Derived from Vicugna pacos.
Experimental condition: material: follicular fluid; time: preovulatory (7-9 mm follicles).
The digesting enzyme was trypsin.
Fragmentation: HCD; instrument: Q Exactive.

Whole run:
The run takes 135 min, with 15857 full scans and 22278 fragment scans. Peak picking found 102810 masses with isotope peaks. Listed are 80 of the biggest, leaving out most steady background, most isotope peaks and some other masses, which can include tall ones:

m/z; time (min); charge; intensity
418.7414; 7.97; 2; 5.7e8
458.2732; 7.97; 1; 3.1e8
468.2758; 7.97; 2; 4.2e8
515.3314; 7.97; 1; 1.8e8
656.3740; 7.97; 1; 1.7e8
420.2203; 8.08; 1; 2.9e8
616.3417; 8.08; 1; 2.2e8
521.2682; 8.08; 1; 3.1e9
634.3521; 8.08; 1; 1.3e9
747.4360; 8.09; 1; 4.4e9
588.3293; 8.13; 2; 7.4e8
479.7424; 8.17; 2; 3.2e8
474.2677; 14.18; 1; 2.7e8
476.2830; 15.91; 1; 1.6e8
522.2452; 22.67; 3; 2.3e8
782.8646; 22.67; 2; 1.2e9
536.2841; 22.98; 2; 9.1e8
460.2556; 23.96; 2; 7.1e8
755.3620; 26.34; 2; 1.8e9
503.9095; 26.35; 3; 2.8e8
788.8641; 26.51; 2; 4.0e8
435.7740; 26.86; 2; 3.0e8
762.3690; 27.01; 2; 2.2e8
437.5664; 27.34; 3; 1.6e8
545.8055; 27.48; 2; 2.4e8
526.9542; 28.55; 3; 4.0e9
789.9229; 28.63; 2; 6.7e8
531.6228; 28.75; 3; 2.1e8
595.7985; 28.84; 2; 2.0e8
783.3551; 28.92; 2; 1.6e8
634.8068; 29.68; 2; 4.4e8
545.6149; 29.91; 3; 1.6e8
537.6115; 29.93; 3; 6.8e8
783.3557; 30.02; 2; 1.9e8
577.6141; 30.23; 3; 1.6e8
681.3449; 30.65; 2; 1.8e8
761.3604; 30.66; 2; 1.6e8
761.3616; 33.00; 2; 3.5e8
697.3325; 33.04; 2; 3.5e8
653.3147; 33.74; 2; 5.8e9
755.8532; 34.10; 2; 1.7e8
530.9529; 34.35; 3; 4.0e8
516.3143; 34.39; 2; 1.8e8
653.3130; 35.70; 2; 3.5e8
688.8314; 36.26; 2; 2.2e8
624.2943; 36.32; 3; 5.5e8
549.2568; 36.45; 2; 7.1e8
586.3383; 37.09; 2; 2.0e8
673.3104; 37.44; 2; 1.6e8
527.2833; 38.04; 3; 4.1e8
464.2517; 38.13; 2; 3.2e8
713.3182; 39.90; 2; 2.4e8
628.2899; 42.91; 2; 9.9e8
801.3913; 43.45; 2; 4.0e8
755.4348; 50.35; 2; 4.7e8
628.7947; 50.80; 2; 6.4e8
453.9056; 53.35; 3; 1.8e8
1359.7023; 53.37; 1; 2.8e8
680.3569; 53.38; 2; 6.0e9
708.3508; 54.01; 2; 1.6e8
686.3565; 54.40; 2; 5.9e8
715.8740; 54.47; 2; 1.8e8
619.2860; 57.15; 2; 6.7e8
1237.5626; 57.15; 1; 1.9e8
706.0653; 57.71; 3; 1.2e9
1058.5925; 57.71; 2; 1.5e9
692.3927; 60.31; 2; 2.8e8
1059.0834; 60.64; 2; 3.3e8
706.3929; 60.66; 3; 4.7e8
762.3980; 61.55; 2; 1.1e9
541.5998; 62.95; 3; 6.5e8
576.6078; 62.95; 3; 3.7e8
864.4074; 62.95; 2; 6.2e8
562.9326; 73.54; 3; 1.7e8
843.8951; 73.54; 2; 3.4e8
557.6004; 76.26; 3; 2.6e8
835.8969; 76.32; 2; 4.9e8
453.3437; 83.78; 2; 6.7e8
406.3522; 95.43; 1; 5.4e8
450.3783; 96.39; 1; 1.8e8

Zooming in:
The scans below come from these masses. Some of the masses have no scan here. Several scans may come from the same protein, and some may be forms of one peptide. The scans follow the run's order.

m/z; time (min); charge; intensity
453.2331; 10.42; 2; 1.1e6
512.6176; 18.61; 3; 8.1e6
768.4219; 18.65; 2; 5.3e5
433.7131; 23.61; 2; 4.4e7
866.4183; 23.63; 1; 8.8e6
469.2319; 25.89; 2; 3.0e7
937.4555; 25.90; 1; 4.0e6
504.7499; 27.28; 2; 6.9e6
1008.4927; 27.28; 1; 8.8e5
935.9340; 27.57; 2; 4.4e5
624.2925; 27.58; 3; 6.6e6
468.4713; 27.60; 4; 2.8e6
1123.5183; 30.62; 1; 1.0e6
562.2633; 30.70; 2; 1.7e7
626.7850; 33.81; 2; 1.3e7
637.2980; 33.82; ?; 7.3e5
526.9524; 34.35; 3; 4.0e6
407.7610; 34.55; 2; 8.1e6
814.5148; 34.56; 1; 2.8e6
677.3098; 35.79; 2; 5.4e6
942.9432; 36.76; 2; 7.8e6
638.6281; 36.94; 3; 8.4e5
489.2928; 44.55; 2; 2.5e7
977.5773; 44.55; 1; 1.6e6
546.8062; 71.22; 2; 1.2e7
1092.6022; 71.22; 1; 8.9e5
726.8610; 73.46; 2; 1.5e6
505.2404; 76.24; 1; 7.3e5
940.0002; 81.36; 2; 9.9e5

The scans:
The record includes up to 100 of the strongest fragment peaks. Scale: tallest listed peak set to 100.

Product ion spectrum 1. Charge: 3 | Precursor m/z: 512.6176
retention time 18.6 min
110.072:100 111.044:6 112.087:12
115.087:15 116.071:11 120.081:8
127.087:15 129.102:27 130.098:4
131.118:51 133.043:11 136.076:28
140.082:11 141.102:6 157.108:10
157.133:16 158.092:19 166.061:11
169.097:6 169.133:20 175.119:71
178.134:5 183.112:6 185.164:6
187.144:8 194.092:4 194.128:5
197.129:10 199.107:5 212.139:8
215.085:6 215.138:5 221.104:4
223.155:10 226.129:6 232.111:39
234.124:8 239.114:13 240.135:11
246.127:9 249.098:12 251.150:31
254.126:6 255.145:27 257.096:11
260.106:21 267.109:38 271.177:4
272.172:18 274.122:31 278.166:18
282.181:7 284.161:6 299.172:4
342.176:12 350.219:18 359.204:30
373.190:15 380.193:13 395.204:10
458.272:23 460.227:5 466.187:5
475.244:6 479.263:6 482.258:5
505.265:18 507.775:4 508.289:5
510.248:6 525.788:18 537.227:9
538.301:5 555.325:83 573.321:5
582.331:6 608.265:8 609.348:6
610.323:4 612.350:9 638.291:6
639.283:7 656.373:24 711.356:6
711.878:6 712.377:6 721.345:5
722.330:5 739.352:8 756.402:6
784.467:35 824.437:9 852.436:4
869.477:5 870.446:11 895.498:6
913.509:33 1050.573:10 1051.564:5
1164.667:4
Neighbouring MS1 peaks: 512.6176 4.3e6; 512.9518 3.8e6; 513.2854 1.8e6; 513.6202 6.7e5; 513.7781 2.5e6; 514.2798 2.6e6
Ion assignments: immonium H = 110.072; immonium R-NH3 = 112.087; immonium C(cam) = 133.043; y_1-H2O = 157.108; y_1-NH3 = 158.092; internal PV-CO = 169.133; y_1 = 175.119; internal PV = 197.129; internal TP = 199.107; internal LH-CO = 223.155; internal C(cam)V-CO = 232.111; internal HE-CO = 239.114; a_2 = 246.127; internal HE-H2O = 249.098; internal LH = 251.150; y_2-NH3 = 255.145; internal C(cam)V = 260.106; internal HE = 267.109; y_2 = 272.172; b_2 = 274.122; y_5^2 = 278.166; internal PVS = 284.161; y_3-NH3 = 342.176; internal VLH = 350.219; y_3 = 359.204; b_3 = 373.190; internal LHE = 380.193; internal HEK = 395.204; y_4 = 458.272; internal VLHE = 479.263; b_8-H2O^2 = 482.258; internal LHEK = 508.289; internal C(cam)VLH = 510.248; y_9^2 = 525.788; y_5-NH3 = 538.301; y_5 = 555.325; y_10-H2O^2 = 573.321; y_10^2 = 582.331; y_6 = 656.373; y_12^2 = 711.878; y_12^2 M+1 = 712.377; y_7 = 784.467; y_8-H2O = 895.498; y_8 = 913.509; y_9 = 1050.573
Potential peptides:
* LC(cam)VLHEKTPVSPR	secure
Protein: Albumin (ALB, A0A6I9IHM8)

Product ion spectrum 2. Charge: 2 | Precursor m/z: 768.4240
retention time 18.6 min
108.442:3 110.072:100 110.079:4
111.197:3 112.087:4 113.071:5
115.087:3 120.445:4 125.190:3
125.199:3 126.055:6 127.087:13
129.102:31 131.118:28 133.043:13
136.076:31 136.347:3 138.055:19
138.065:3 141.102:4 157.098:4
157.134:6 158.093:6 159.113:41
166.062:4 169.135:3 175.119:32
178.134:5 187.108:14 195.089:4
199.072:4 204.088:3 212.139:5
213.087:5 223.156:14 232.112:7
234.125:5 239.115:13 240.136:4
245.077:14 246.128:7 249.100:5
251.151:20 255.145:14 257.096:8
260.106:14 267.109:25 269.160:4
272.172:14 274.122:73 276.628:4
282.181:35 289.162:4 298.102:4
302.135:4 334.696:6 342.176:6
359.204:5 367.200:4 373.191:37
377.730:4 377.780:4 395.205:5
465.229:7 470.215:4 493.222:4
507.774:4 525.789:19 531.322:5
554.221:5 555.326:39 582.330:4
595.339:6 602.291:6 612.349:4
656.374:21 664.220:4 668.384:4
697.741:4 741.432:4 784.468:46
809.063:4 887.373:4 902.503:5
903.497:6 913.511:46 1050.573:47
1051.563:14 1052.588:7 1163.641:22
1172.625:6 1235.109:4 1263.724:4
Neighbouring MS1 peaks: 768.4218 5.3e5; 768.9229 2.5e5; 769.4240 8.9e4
Same neutral mass as scan 1, in a different charge state and at about the same time. The peaks in common include that scan's y_3, y_5, y_6, y_7, y_8, y_9, y_9^2 and y_10^2.
Ion assignments: immonium H = 110.072; immonium R-NH3 = 112.087; immonium C(cam) = 133.043; y_1-NH3 = 158.093; internal VS-CO = 159.113; y_1 = 175.119; internal VS = 187.108; internal LH-CO = 223.156; internal C(cam)V-CO = 232.112; internal HE-CO = 239.115; a_2 = 246.128; internal HE-H2O = 249.100; internal LH = 251.151; y_2-NH3 = 255.145; internal C(cam)V = 260.106; internal HE = 267.109; y_2 = 272.172; b_2 = 274.122; y_3-NH3 = 342.176; y_3 = 359.204; b_3 = 373.191; internal HEK = 395.205; y_9^2 = 525.789; y_5 = 555.326; y_10^2 = 582.330; y_6 = 656.374; y_7 = 784.468; y_8 = 913.511; y_9 = 1050.573
Potential peptides:
* LC(cam)VLHEKTPVSPR	secure
Protein: Albumin (ALB, A0A6I9IHM8)

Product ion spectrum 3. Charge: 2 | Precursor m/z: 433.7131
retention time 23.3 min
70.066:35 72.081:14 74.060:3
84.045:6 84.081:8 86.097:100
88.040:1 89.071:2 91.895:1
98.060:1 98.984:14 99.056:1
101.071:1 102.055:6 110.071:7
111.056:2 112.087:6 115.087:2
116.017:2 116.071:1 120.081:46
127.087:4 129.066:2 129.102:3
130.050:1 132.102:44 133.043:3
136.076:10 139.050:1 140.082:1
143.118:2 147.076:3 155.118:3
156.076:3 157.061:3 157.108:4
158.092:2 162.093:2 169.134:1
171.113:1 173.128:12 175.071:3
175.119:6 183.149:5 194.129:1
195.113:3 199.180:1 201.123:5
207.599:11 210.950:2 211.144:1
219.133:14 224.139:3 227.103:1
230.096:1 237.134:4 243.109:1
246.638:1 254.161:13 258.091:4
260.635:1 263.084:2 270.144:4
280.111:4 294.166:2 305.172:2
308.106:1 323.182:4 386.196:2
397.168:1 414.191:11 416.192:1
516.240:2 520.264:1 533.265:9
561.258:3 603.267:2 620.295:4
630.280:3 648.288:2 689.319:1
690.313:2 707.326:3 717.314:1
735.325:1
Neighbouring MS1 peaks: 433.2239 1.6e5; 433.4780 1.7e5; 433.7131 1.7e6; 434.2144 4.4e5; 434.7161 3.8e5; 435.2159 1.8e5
Ion assignments: immonium P = 70.066; immonium L/I = 86.097; immonium R-NH3 = 112.087; immonium F = 120.081; y_1 = 132.102; immonium C(cam) = 133.043; internal SS-CO = 147.076; internal SS-H2O = 157.061; internal SS = 175.071; y_2-H2O = 201.123; y_2 = 219.133; internal PC(cam)-CO = 230.096; b_2-NH3 = 237.134; b_2 = 254.161; internal PC(cam) = 258.091; internal C(cam)F-CO = 280.111; internal C(cam)F = 308.106; a_3 = 386.196; b_3-NH3 = 397.168; b_3 = 414.191; a_4 = 533.265; b_4 = 561.258; a_5 = 620.295; b_5-H2O = 630.280; b_5 = 648.288; a_6 = 707.326; b_6-H2O = 717.314; b_6 = 735.325
Potential peptides:
* RPC(cam)FSSL	probable
Protein: Albumin (ALB, A0A6I9IHM8)

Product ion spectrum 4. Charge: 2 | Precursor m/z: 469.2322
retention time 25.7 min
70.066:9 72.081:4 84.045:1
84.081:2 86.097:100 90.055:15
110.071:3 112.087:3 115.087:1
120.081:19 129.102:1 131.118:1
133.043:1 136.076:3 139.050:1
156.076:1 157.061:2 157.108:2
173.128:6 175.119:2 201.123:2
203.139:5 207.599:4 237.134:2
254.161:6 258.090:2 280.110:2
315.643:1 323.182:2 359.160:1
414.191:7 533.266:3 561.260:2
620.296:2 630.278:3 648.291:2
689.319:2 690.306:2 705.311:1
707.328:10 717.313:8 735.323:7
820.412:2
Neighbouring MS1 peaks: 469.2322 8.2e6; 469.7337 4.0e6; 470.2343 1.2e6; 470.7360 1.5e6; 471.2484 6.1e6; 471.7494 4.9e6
Against scan 3, this peptide measures about 71.04 Da heavier. Shared peaks include scan 3's b_2, b_3, b_4, b_5 and b_6. Moved by the same mass: scan 3's y_1 to 203.139 (y_2 here).
Ion assignments: immonium P = 70.066; immonium L/I = 86.097; y_1 = 90.055; immonium R-NH3 = 112.087; immonium F = 120.081; immonium C(cam) = 133.043; internal SL-CO = 173.128; internal SL = 201.123; y_2 = 203.139; b_2-NH3 = 237.134; b_2 = 254.161; internal PC(cam) = 258.090; b_5-H2O^2 = 315.643; b_6-H2O^2 = 359.160; b_3 = 414.191; a_4 = 533.266; b_4 = 561.260; a_5 = 620.296; b_5-H2O = 630.278; b_5 = 648.291; a_6 = 707.328; b_6-H2O = 717.313; b_6 = 735.323
Potential peptides:
* RPC(cam)FSSLA	secure
Protein: Albumin (ALB, A0A6I9IHM8)

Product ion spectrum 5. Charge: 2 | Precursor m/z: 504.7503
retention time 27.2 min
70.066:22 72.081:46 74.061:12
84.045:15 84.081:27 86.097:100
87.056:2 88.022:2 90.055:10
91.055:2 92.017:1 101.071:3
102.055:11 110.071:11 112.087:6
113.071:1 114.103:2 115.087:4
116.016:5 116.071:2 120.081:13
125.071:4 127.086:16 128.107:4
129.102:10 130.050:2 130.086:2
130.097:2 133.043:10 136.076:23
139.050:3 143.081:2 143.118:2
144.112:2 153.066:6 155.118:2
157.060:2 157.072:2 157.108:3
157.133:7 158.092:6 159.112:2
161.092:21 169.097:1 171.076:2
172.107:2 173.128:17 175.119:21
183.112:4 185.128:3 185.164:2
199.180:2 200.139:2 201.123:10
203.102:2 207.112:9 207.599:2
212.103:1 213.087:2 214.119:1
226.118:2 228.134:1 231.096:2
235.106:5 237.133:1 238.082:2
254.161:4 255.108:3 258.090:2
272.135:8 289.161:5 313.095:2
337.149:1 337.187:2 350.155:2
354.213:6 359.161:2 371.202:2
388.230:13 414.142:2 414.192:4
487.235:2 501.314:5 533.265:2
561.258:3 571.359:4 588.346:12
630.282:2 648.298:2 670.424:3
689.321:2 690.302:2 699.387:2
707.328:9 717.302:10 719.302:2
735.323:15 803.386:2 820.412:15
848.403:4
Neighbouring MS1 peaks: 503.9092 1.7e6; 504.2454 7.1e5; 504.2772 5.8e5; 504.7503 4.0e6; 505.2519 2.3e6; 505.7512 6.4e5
Compared with scan 4, the neutral mass is about 71.04 Da heavier. Shared peaks include scan 4's b_2, b_3, b_4, b_5, b_6 and y_1.
Ion assignments: immonium P = 70.066; immonium L/I = 86.097; y_1 = 90.055; immonium R-NH3 = 112.087; immonium F = 120.081; immonium C(cam) = 133.043; y_2-H2O = 143.081; y_2 = 161.092; b_2-NH3 = 237.133; b_2 = 254.161; b_6-H2O^2 = 359.161; b_3 = 414.192; a_4 = 533.265; b_4 = 561.258; b_5-H2O = 630.282; b_5 = 648.298; a_6 = 707.328; b_6 = 735.323; a_7 = 820.412; b_7 = 848.403
Potential peptides:
* RPC(cam)FSSLAA	probable
Protein: Albumin (ALB, A0A6I9IHM8)

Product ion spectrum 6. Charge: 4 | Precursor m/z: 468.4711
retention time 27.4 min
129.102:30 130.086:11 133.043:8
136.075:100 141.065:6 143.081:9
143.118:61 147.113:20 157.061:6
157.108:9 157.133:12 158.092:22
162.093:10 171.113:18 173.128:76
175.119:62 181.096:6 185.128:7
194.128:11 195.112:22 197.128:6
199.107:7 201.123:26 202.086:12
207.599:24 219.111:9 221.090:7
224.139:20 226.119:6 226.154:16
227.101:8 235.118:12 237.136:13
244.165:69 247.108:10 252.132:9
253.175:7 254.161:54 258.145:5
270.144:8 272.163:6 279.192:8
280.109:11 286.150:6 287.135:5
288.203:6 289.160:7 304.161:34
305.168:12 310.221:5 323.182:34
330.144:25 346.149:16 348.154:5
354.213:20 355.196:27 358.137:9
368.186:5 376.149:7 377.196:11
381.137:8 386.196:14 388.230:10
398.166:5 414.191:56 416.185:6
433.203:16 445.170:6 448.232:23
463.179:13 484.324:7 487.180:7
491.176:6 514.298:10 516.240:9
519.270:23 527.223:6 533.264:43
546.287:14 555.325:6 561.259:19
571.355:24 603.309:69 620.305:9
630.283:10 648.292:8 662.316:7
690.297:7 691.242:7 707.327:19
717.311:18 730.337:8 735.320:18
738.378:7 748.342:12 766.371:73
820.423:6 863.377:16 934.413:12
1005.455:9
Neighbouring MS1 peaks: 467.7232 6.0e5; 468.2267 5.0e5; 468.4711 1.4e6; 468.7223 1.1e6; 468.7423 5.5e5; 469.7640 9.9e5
Against scan 5, this peptide measures about 862.37 Da heavier. Shared peaks include that scan's b_2, b_3, b_4, b_5 and b_6.
Ion assignments: y_1-H2O = 129.102; y_1-NH3 = 130.086; immonium C(cam) = 133.043; immonium Y = 136.075; y_1 = 147.113; b_3^2 = 207.599; y_2-H2O = 226.154; b_2-NH3 = 237.136; y_2 = 244.165; b_2 = 254.161; y_3-H2O = 355.196; a_3 = 386.196; b_3 = 414.191; a_4 = 533.264; b_4 = 561.259; b_5-H2O = 630.283; b_5 = 648.292; a_6 = 707.327; b_6-H2O = 717.311; b_6 = 735.320; y_6-H2O = 748.342; y_7-H2O = 863.377; y_8-H2O = 934.413; y_9-H2O = 1005.455
Potential peptides:
* RPC(cam)FSSLAADETYEPK	secure
Protein: Albumin (ALB, A0A6I9IHM8)

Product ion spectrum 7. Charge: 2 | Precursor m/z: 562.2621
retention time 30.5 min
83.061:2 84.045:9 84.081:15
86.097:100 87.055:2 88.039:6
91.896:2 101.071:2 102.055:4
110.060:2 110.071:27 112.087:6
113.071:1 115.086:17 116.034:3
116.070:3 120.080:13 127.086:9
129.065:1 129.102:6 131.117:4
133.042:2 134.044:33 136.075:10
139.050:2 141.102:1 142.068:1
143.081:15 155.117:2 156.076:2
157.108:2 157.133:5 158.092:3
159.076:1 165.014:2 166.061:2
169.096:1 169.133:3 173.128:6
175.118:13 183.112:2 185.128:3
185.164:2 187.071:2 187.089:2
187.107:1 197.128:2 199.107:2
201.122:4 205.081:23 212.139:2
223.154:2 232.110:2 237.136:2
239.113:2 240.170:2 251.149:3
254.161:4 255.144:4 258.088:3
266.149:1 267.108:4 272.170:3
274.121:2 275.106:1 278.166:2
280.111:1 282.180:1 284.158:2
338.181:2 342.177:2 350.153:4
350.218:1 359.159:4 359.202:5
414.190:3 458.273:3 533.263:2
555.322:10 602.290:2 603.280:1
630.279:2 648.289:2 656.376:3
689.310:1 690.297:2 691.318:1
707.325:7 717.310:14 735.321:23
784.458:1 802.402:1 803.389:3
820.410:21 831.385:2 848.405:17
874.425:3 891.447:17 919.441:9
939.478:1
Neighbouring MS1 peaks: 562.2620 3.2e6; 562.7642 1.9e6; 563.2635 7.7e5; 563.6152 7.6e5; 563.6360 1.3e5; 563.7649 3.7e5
Compared with scan 5, this peptide measures about 115.02 Da heavier. Recurring here: that scan's b_2, b_3, b_5, b_6 and b_7. Shifted by that mass: scan 5's y_1 to 205.081 (y_2 here).
Ion assignments: immonium L/I = 86.097; immonium D = 88.039; immonium R-NH3 = 112.087; internal AA-CO = 115.086; y_1-H2O = 116.034; immonium F = 120.080; immonium C(cam) = 133.042; y_1 = 134.044; internal AA = 143.081; internal LA-CO = 157.133; internal SL-CO = 173.128; internal SL-H2O = 183.112; internal LA = 185.128; y_2-H2O = 187.071; internal SL = 201.122; y_2 = 205.081; b_2-NH3 = 237.136; b_2 = 254.161; internal PC(cam) = 258.088; b_6-H2O^2 = 359.159; b_3 = 414.190; b_5-H2O = 630.279; b_5 = 648.289; a_6 = 707.325; b_6-H2O = 717.310; b_6 = 735.321; a_7 = 820.410; b_7-NH3 = 831.385; b_7 = 848.405; a_8 = 891.447; b_8 = 919.441
Potential peptides:
* RPC(cam)FSSLAAD	secure
Protein: Albumin (ALB, A0A6I9IHM8)

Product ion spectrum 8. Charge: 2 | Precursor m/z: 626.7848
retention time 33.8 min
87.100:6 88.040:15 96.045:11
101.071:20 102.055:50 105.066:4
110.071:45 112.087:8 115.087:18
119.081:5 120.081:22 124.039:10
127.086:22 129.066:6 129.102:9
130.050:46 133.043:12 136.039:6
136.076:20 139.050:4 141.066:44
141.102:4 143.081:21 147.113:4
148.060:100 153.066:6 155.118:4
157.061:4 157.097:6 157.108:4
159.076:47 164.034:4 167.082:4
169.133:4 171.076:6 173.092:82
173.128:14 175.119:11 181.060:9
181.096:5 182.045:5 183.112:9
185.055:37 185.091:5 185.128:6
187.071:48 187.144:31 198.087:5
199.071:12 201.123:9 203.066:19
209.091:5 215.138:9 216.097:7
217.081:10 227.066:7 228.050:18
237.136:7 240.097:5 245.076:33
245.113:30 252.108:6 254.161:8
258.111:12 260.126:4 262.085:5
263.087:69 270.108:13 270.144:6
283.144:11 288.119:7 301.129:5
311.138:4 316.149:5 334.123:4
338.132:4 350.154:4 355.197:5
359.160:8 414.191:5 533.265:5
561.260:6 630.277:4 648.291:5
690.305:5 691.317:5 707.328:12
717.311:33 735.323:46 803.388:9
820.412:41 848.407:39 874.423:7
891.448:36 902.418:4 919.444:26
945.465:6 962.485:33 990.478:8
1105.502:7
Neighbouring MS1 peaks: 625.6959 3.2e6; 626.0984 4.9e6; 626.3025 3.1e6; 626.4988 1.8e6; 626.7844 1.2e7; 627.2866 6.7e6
Relative to scan 7, this peptide measures about 129.05 Da heavier. Shared peaks include scan 7's b_2, b_3, b_5, b_6, b_7 and b_8. Moved by the same mass: that scan's y_1 to 263.087 (y_2 here), y_2 to 334.123 (y_3 here).
Ion assignments: immonium D = 88.040; immonium E = 102.055; immonium R-NH3 = 112.087; immonium F = 120.081; y_1-H2O = 130.050; immonium C(cam) = 133.043; y_1 = 148.060; b_2-NH3 = 237.136; y_2-H2O = 245.076; b_2 = 254.161; y_2 = 263.087; y_3 = 334.123; b_6-H2O^2 = 359.160; b_3 = 414.191; a_4 = 533.265; b_4 = 561.260; b_5-H2O = 630.277; b_5 = 648.291; a_6 = 707.328; b_6-H2O = 717.311; b_6 = 735.323; a_7 = 820.412; b_7 = 848.407; a_8 = 891.448; b_8-NH3 = 902.418; b_8 = 919.444; a_9 = 962.485; b_9 = 990.478; b_10 = 1105.502
Potential peptides:
* RPC(cam)FSSLAADE	secure
Protein: Albumin (ALB, A0A6I9IHM8)

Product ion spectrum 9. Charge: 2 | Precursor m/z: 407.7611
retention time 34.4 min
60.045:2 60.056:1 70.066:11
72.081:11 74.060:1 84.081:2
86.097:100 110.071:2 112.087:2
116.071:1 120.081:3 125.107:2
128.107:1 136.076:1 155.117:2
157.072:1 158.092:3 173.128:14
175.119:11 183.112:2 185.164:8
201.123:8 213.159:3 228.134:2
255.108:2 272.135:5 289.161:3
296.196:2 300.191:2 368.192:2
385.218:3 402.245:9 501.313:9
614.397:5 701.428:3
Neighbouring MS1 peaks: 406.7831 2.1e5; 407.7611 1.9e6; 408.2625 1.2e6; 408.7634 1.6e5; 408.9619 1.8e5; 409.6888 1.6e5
Ion assignments: immonium S = 60.045; immonium V = 72.081; immonium L/I = 86.097; immonium R-NH3 = 112.087; y_1-NH3 = 158.092; a_2 = 173.128; y_1 = 175.119; b_2-H2O = 183.112; internal LV-CO = 185.164; b_2 = 201.123; internal LV = 213.159; internal LN = 228.134; y_2-NH3 = 272.135; y_2 = 289.161; b_3-H2O = 296.196; internal SLV = 300.191; y_3-NH3 = 385.218; y_3 = 402.245; y_4 = 501.313; y_5 = 614.397; y_6 = 701.428
Potential peptides:
* LSLVLNR	secure
Protein: Albumin (ALB, A0A6I9IHM8)

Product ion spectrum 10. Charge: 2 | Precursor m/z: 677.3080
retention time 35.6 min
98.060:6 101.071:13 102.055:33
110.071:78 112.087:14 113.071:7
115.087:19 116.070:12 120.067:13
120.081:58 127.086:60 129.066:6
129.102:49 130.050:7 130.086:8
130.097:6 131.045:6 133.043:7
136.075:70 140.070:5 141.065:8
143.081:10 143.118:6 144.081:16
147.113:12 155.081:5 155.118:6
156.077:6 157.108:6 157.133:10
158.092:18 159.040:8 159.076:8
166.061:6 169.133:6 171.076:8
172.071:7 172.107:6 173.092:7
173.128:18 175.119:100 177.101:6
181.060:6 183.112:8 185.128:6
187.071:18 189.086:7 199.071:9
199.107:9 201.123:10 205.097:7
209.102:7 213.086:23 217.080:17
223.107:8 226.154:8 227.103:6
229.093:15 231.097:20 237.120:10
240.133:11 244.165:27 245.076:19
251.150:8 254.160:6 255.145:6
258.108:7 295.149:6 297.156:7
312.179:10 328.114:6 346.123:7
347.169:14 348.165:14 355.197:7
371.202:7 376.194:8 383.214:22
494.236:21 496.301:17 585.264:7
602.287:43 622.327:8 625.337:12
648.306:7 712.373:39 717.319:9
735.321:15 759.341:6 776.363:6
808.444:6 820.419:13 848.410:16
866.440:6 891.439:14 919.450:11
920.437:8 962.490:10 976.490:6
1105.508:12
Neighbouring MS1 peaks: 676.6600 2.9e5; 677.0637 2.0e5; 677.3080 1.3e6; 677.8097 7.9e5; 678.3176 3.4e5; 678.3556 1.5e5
Ion assignments: nothing assigned
Potential peptides: no confident match

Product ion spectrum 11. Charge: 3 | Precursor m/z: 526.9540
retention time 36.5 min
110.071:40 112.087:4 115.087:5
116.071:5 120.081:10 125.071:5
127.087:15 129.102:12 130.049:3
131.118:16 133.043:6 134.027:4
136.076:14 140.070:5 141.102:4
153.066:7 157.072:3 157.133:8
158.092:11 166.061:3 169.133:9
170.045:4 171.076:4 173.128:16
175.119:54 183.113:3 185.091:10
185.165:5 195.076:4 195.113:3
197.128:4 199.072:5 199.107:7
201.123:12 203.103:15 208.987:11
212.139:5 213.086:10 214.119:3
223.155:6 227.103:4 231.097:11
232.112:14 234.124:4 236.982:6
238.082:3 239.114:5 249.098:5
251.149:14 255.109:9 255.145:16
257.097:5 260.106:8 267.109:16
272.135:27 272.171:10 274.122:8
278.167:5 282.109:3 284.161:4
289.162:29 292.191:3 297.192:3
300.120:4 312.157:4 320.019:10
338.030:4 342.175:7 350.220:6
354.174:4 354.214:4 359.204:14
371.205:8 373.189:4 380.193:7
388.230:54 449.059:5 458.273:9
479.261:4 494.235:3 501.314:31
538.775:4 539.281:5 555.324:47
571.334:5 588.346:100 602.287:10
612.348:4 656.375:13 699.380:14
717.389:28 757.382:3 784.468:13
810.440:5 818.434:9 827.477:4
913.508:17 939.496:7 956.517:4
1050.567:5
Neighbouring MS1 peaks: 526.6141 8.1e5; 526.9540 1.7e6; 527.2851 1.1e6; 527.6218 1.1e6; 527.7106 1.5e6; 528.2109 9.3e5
Relative to scan 2, this peptide measures about 43.01 Da heavier. Shared peaks include that scan's b_2, b_3, y_1, y_2, y_3, y_5 and y_6. Moved by the same mass: that scan's y_7 to 827.477, y_8 to 956.517.
Ion assignments: immonium H = 110.071; immonium R-NH3 = 112.087; immonium C(cam) = 133.043; y_1-NH3 = 158.092; y_1 = 175.119; y_2-NH3 = 255.145; y_2 = 272.171; b_2 = 274.122; y_5^2 = 278.167; internal PVS = 284.161; y_3-NH3 = 342.175; internal VLH = 350.220; y_3 = 359.204; b_3 = 373.189; internal LHE = 380.193; y_4 = 458.273; internal VLHE = 479.261; y_9-NH3^2 = 538.775; y_9-NH3^2 M+1 = 539.281; y_5 = 555.324; y_6 = 656.375; y_7-NH3 = 810.440; y_7 = 827.477; y_8-NH3 = 939.496; y_8 = 956.517
Potential peptides:
* LC(cam)VLHEK(carb)TPVSPR	probable
Protein: Albumin (ALB, A0A6I9IHM8)

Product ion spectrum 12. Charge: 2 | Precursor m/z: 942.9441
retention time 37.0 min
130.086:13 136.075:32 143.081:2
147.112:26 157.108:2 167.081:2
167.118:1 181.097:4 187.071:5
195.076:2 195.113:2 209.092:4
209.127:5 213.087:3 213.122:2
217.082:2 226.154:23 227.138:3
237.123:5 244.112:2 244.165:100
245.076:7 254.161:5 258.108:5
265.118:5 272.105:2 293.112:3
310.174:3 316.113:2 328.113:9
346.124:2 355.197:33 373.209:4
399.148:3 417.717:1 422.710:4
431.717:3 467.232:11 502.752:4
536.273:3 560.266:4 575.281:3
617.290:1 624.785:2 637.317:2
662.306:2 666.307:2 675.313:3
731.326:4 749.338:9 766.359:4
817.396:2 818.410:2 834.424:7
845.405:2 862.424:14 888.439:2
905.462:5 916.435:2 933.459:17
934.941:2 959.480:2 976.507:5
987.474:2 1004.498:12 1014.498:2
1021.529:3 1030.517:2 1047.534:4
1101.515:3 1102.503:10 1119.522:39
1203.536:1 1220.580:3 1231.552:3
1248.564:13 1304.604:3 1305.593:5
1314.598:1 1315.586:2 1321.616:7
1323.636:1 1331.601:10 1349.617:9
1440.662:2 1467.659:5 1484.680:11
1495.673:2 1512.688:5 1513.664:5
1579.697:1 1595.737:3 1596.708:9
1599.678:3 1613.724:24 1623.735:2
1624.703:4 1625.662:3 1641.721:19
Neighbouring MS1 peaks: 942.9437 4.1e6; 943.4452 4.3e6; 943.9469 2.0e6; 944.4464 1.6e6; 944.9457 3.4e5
Against scan 6, this peptide measures about 14.02 Da heavier. Recurring here: that scan's b_2, y_1 and y_2. Shifted by that mass: scan 6's b_4 to 575.281, b_5 to 662.306, b_6 to 749.338.
Ion assignments: y_1-NH3 = 130.086; immonium Y = 136.075; internal AA = 143.081; y_1 = 147.112; internal AD = 187.071; internal DE-CO = 217.082; y_2-H2O = 226.154; y_2-NH3 = 227.138; internal TY-CO = 237.123; internal PC(pam)-CO = 244.112; y_2 = 244.165; internal DE = 245.076; b_2 = 254.161; internal AAD = 258.108; internal TY = 265.118; internal PC(pam) = 272.105; internal YE = 293.112; internal ADE = 316.113; internal DET-H2O = 328.113; internal DET = 346.124; y_3-H2O = 355.197; y_3 = 373.209; b_8^2 = 467.232; b_9^2 = 502.752; y_4 = 536.273; b_10^2 = 560.266; b_4 = 575.281; b_11^2 = 624.785; y_5 = 637.317; b_5 = 662.306; b_12-H2O^2 = 666.307; b_12^2 = 675.313; b_6-H2O = 731.326; b_6 = 749.338; y_6 = 766.359; a_7 = 834.424; b_7-NH3 = 845.405; b_7 = 862.424; a_8 = 905.462; b_8-NH3 = 916.435; b_8 = 933.459; a_9 = 976.507; b_9-NH3 = 987.474; b_9 = 1004.498; b_10-H2O = 1101.515; b_10-NH3 = 1102.503; b_10 = 1119.522; b_11-NH3 = 1231.552; b_11 = 1248.564; a_12 = 1321.616; b_12-H2O = 1331.601; b_12 = 1349.617; y_13-NH3 = 1440.662; a_13 = 1484.680; b_13 = 1512.688; y_14-H2O = 1613.724; b_14-NH3 = 1624.703; b_14 = 1641.721
Potential peptides:
* RPC(pam)FSSLAADETYEPK	favoured
Protein: Albumin (ALB, A0A6I9IHM8), if the peptide is right

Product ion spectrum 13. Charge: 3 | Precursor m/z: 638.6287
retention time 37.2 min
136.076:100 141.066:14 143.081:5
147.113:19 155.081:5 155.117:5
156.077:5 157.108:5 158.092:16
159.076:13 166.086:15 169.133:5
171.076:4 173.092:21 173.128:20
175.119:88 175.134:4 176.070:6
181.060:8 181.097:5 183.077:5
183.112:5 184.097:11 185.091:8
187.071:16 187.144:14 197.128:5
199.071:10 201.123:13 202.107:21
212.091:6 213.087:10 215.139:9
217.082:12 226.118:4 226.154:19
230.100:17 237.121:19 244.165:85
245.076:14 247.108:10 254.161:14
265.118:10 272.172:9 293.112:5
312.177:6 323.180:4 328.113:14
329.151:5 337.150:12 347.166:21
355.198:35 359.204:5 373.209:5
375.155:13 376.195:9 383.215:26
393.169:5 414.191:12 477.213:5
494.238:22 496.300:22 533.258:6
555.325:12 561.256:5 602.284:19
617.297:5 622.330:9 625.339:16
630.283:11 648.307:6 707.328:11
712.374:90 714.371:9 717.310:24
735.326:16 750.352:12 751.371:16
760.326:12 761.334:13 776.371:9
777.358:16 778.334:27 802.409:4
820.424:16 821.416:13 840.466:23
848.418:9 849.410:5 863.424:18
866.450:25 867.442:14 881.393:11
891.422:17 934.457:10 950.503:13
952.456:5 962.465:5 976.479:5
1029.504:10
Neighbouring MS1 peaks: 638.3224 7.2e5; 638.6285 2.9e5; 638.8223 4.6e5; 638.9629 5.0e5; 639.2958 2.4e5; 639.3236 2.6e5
Ion assignments: nothing assigned
Potential peptides: no peptide assigned

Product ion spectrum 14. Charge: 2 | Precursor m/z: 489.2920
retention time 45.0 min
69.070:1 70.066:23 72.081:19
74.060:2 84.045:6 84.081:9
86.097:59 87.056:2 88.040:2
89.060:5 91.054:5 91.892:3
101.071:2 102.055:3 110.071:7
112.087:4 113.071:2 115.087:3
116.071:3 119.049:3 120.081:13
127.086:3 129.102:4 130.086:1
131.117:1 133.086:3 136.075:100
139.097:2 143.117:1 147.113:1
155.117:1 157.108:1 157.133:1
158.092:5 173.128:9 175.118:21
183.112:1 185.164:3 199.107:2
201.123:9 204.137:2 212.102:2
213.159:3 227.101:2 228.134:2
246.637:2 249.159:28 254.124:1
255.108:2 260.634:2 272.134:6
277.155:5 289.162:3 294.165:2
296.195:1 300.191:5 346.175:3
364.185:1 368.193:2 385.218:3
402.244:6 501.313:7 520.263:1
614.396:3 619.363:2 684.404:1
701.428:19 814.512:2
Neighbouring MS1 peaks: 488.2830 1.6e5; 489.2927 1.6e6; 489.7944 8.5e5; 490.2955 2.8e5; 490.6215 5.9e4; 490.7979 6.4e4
Against scan 9, the neutral mass is about 163.06 Da heavier. Shared peaks include that scan's y_1, y_2, y_3, y_4, y_5 and y_6. Shifted by that mass: scan 9's b_2 to 364.185 (b_3 here).
Ion assignments: immonium V = 72.081; immonium L/I = 86.097; immonium N = 87.056; immonium R-NH3 = 112.087; immonium Y = 136.075; y_1-H2O = 157.108; y_1-NH3 = 158.092; internal LS-CO = 173.128; y_1 = 175.118; internal LS-H2O = 183.112; internal LV-CO = 185.164; internal LS = 201.123; internal LV = 213.159; internal LN = 228.134; a_2 = 249.159; y_2-NH3 = 272.134; b_2 = 277.155; y_2 = 289.162; internal SLV = 300.191; b_3-H2O = 346.175; b_3 = 364.185; y_3-NH3 = 385.218; y_3 = 402.244; y_4 = 501.313; y_5 = 614.396; y_6-NH3 = 684.404; y_6 = 701.428; y_7 = 814.512
Potential peptides:
* YLSLVLNR	secure
Protein: Albumin (ALB, A0A6I9IHM8)

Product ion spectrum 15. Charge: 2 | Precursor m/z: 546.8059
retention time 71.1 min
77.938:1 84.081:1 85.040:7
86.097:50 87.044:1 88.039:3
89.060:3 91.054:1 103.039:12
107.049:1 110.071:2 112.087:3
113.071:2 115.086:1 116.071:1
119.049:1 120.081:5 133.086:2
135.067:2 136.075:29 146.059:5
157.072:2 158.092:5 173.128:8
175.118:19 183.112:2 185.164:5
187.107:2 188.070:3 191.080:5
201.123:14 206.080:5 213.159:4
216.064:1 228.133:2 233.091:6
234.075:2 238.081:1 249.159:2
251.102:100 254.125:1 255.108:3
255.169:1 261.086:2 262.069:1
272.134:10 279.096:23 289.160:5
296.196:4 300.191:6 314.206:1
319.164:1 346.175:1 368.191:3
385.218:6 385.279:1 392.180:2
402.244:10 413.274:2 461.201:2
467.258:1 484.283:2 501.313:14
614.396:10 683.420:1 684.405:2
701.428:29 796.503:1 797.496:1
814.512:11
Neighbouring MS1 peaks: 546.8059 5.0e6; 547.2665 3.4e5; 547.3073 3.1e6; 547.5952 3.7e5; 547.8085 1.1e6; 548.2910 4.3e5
Compared with scan 14, the neutral mass is about 115.03 Da heavier. Shared peaks include that scan's y_1, y_2, y_3, y_4, y_5, y_6 and y_7. Moved by the same mass: scan 14's b_2 to 392.180 (b_3 here).
Ion assignments: immonium L/I = 86.097; a_1 = 88.039; immonium R-NH3 = 112.087; immonium Y = 136.075; y_1-NH3 = 158.092; internal LS-CO = 173.128; y_1 = 175.118; internal LS-H2O = 183.112; internal LV-CO = 185.164; internal LS = 201.123; internal LV = 213.159; internal LN = 228.133; a_2 = 251.102; b_2-H2O = 261.086; y_2-NH3 = 272.134; b_2 = 279.096; y_2 = 289.160; internal LSL-H2O = 296.196; internal SLV = 300.191; internal LSL = 314.206; y_3-NH3 = 385.218; b_3 = 392.180; y_3 = 402.244; internal LSLV = 413.274; b_4-H2O = 461.201; y_4-NH3 = 484.283; y_4 = 501.313; y_5 = 614.396; y_6-H2O = 683.420; y_6-NH3 = 684.405; y_6 = 701.428; y_7-H2O = 796.503; y_7 = 814.512
Potential peptides:
* DYLSLVLNR	secure
Protein: Albumin (ALB, A0A6I9IHM8)

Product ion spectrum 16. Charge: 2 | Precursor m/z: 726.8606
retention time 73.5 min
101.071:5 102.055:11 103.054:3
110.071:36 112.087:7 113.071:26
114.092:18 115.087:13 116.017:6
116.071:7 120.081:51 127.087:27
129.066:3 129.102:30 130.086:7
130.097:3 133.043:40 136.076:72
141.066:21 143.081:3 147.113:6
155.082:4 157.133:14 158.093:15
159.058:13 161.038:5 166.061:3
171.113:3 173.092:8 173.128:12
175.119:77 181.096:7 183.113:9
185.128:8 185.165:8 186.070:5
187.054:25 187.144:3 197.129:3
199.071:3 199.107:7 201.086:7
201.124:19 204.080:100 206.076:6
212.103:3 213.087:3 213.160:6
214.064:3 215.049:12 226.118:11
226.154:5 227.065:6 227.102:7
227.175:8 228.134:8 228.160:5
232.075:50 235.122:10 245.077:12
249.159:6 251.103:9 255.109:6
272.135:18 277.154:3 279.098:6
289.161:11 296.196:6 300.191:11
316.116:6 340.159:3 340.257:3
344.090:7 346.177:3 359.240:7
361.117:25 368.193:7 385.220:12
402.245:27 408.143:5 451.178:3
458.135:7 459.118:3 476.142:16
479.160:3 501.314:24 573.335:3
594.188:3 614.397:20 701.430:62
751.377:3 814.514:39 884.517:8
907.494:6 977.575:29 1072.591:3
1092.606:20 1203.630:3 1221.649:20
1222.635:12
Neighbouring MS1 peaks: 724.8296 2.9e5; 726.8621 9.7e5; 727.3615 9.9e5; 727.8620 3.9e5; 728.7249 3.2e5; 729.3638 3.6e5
Compared with scan 15, the neutral mass is about 360.11 Da heavier. Shared peaks include that scan's y_1, y_2, y_3, y_4, y_5, y_6 and y_7.
Ion assignments: immonium E = 102.055; immonium R-NH3 = 112.087; a_1 = 133.043; immonium Y = 136.076; y_1-NH3 = 158.093; internal AE-CO = 173.092; internal LS-CO = 173.128; y_1 = 175.119; internal LS-H2O = 183.113; internal LV-CO = 185.165; internal AE = 201.086; internal LS = 201.124; a_2 = 204.080; internal LV = 213.160; b_2-H2O = 214.064; internal ED-H2O = 227.065; internal LN = 228.134; b_2 = 232.075; internal ED = 245.077; internal YL-CO = 249.159; internal DY-CO = 251.103; y_2-NH3 = 272.135; internal YL = 277.154; internal DY = 279.098; y_2 = 289.161; internal SLV = 300.191; internal AED = 316.116; b_3 = 361.117; y_3-NH3 = 385.220; y_3 = 402.245; b_4-H2O = 458.135; b_4 = 476.142; y_4 = 501.314; y_5 = 614.397; y_6 = 701.430; y_7 = 814.514; y_8 = 977.575; y_9 = 1092.606; y_10-H2O = 1203.630; y_10 = 1221.649
Potential peptides:
* C(cam)AEDYLSLVLNR	secure
Protein: Albumin (ALB, A0A6I9IHM8)

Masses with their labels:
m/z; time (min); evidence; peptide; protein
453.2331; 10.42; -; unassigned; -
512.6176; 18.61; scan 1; LC(cam)VLHEKTPVSPR; ALB
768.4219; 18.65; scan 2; LC(cam)VLHEKTPVSPR; ALB
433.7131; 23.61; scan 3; RPC(cam)FSSL; ALB
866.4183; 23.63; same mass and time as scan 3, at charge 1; RPC(cam)FSSL; ALB
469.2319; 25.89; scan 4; RPC(cam)FSSLA; ALB
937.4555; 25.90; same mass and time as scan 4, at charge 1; RPC(cam)FSSLA; ALB
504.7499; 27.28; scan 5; RPC(cam)FSSLAA; ALB
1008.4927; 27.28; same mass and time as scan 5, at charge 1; RPC(cam)FSSLAA; ALB
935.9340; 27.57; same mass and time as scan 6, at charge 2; RPC(cam)FSSLAADETYEPK; ALB
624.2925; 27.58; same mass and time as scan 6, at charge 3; RPC(cam)FSSLAADETYEPK; ALB
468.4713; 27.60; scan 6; RPC(cam)FSSLAADETYEPK; ALB
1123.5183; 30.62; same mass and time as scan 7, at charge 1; RPC(cam)FSSLAAD; ALB
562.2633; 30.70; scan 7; RPC(cam)FSSLAAD; ALB
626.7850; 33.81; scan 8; RPC(cam)FSSLAADE; ALB
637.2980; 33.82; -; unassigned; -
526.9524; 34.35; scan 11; LC(cam)VLHEK(carb)TPVSPR; ALB
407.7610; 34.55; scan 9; LSLVLNR; ALB
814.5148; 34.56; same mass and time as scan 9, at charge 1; LSLVLNR; ALB
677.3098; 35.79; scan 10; unassigned; -
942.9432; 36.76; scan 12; RPC(pam)FSSLAADETYEPK (uncertain); ALB, if the peptide is right
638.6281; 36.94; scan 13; unassigned; -
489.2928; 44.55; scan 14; YLSLVLNR; ALB
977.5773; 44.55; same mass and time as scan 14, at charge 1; YLSLVLNR; ALB
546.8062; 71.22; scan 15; DYLSLVLNR; ALB
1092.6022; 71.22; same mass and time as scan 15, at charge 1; DYLSLVLNR; ALB
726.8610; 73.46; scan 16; C(cam)AEDYLSLVLNR; ALB
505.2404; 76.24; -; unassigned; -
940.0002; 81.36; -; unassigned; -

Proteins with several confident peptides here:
- Scans 1, 2, 3, 4, 5, 6, 7, 8, 9, 11, 14, 15 and 16: 11 peptides of Albumin (ALB, A0A6I9IHM8). These scans cover residues 471-495 and 508-523 of its 607 residues. Scan 12 may belong here too.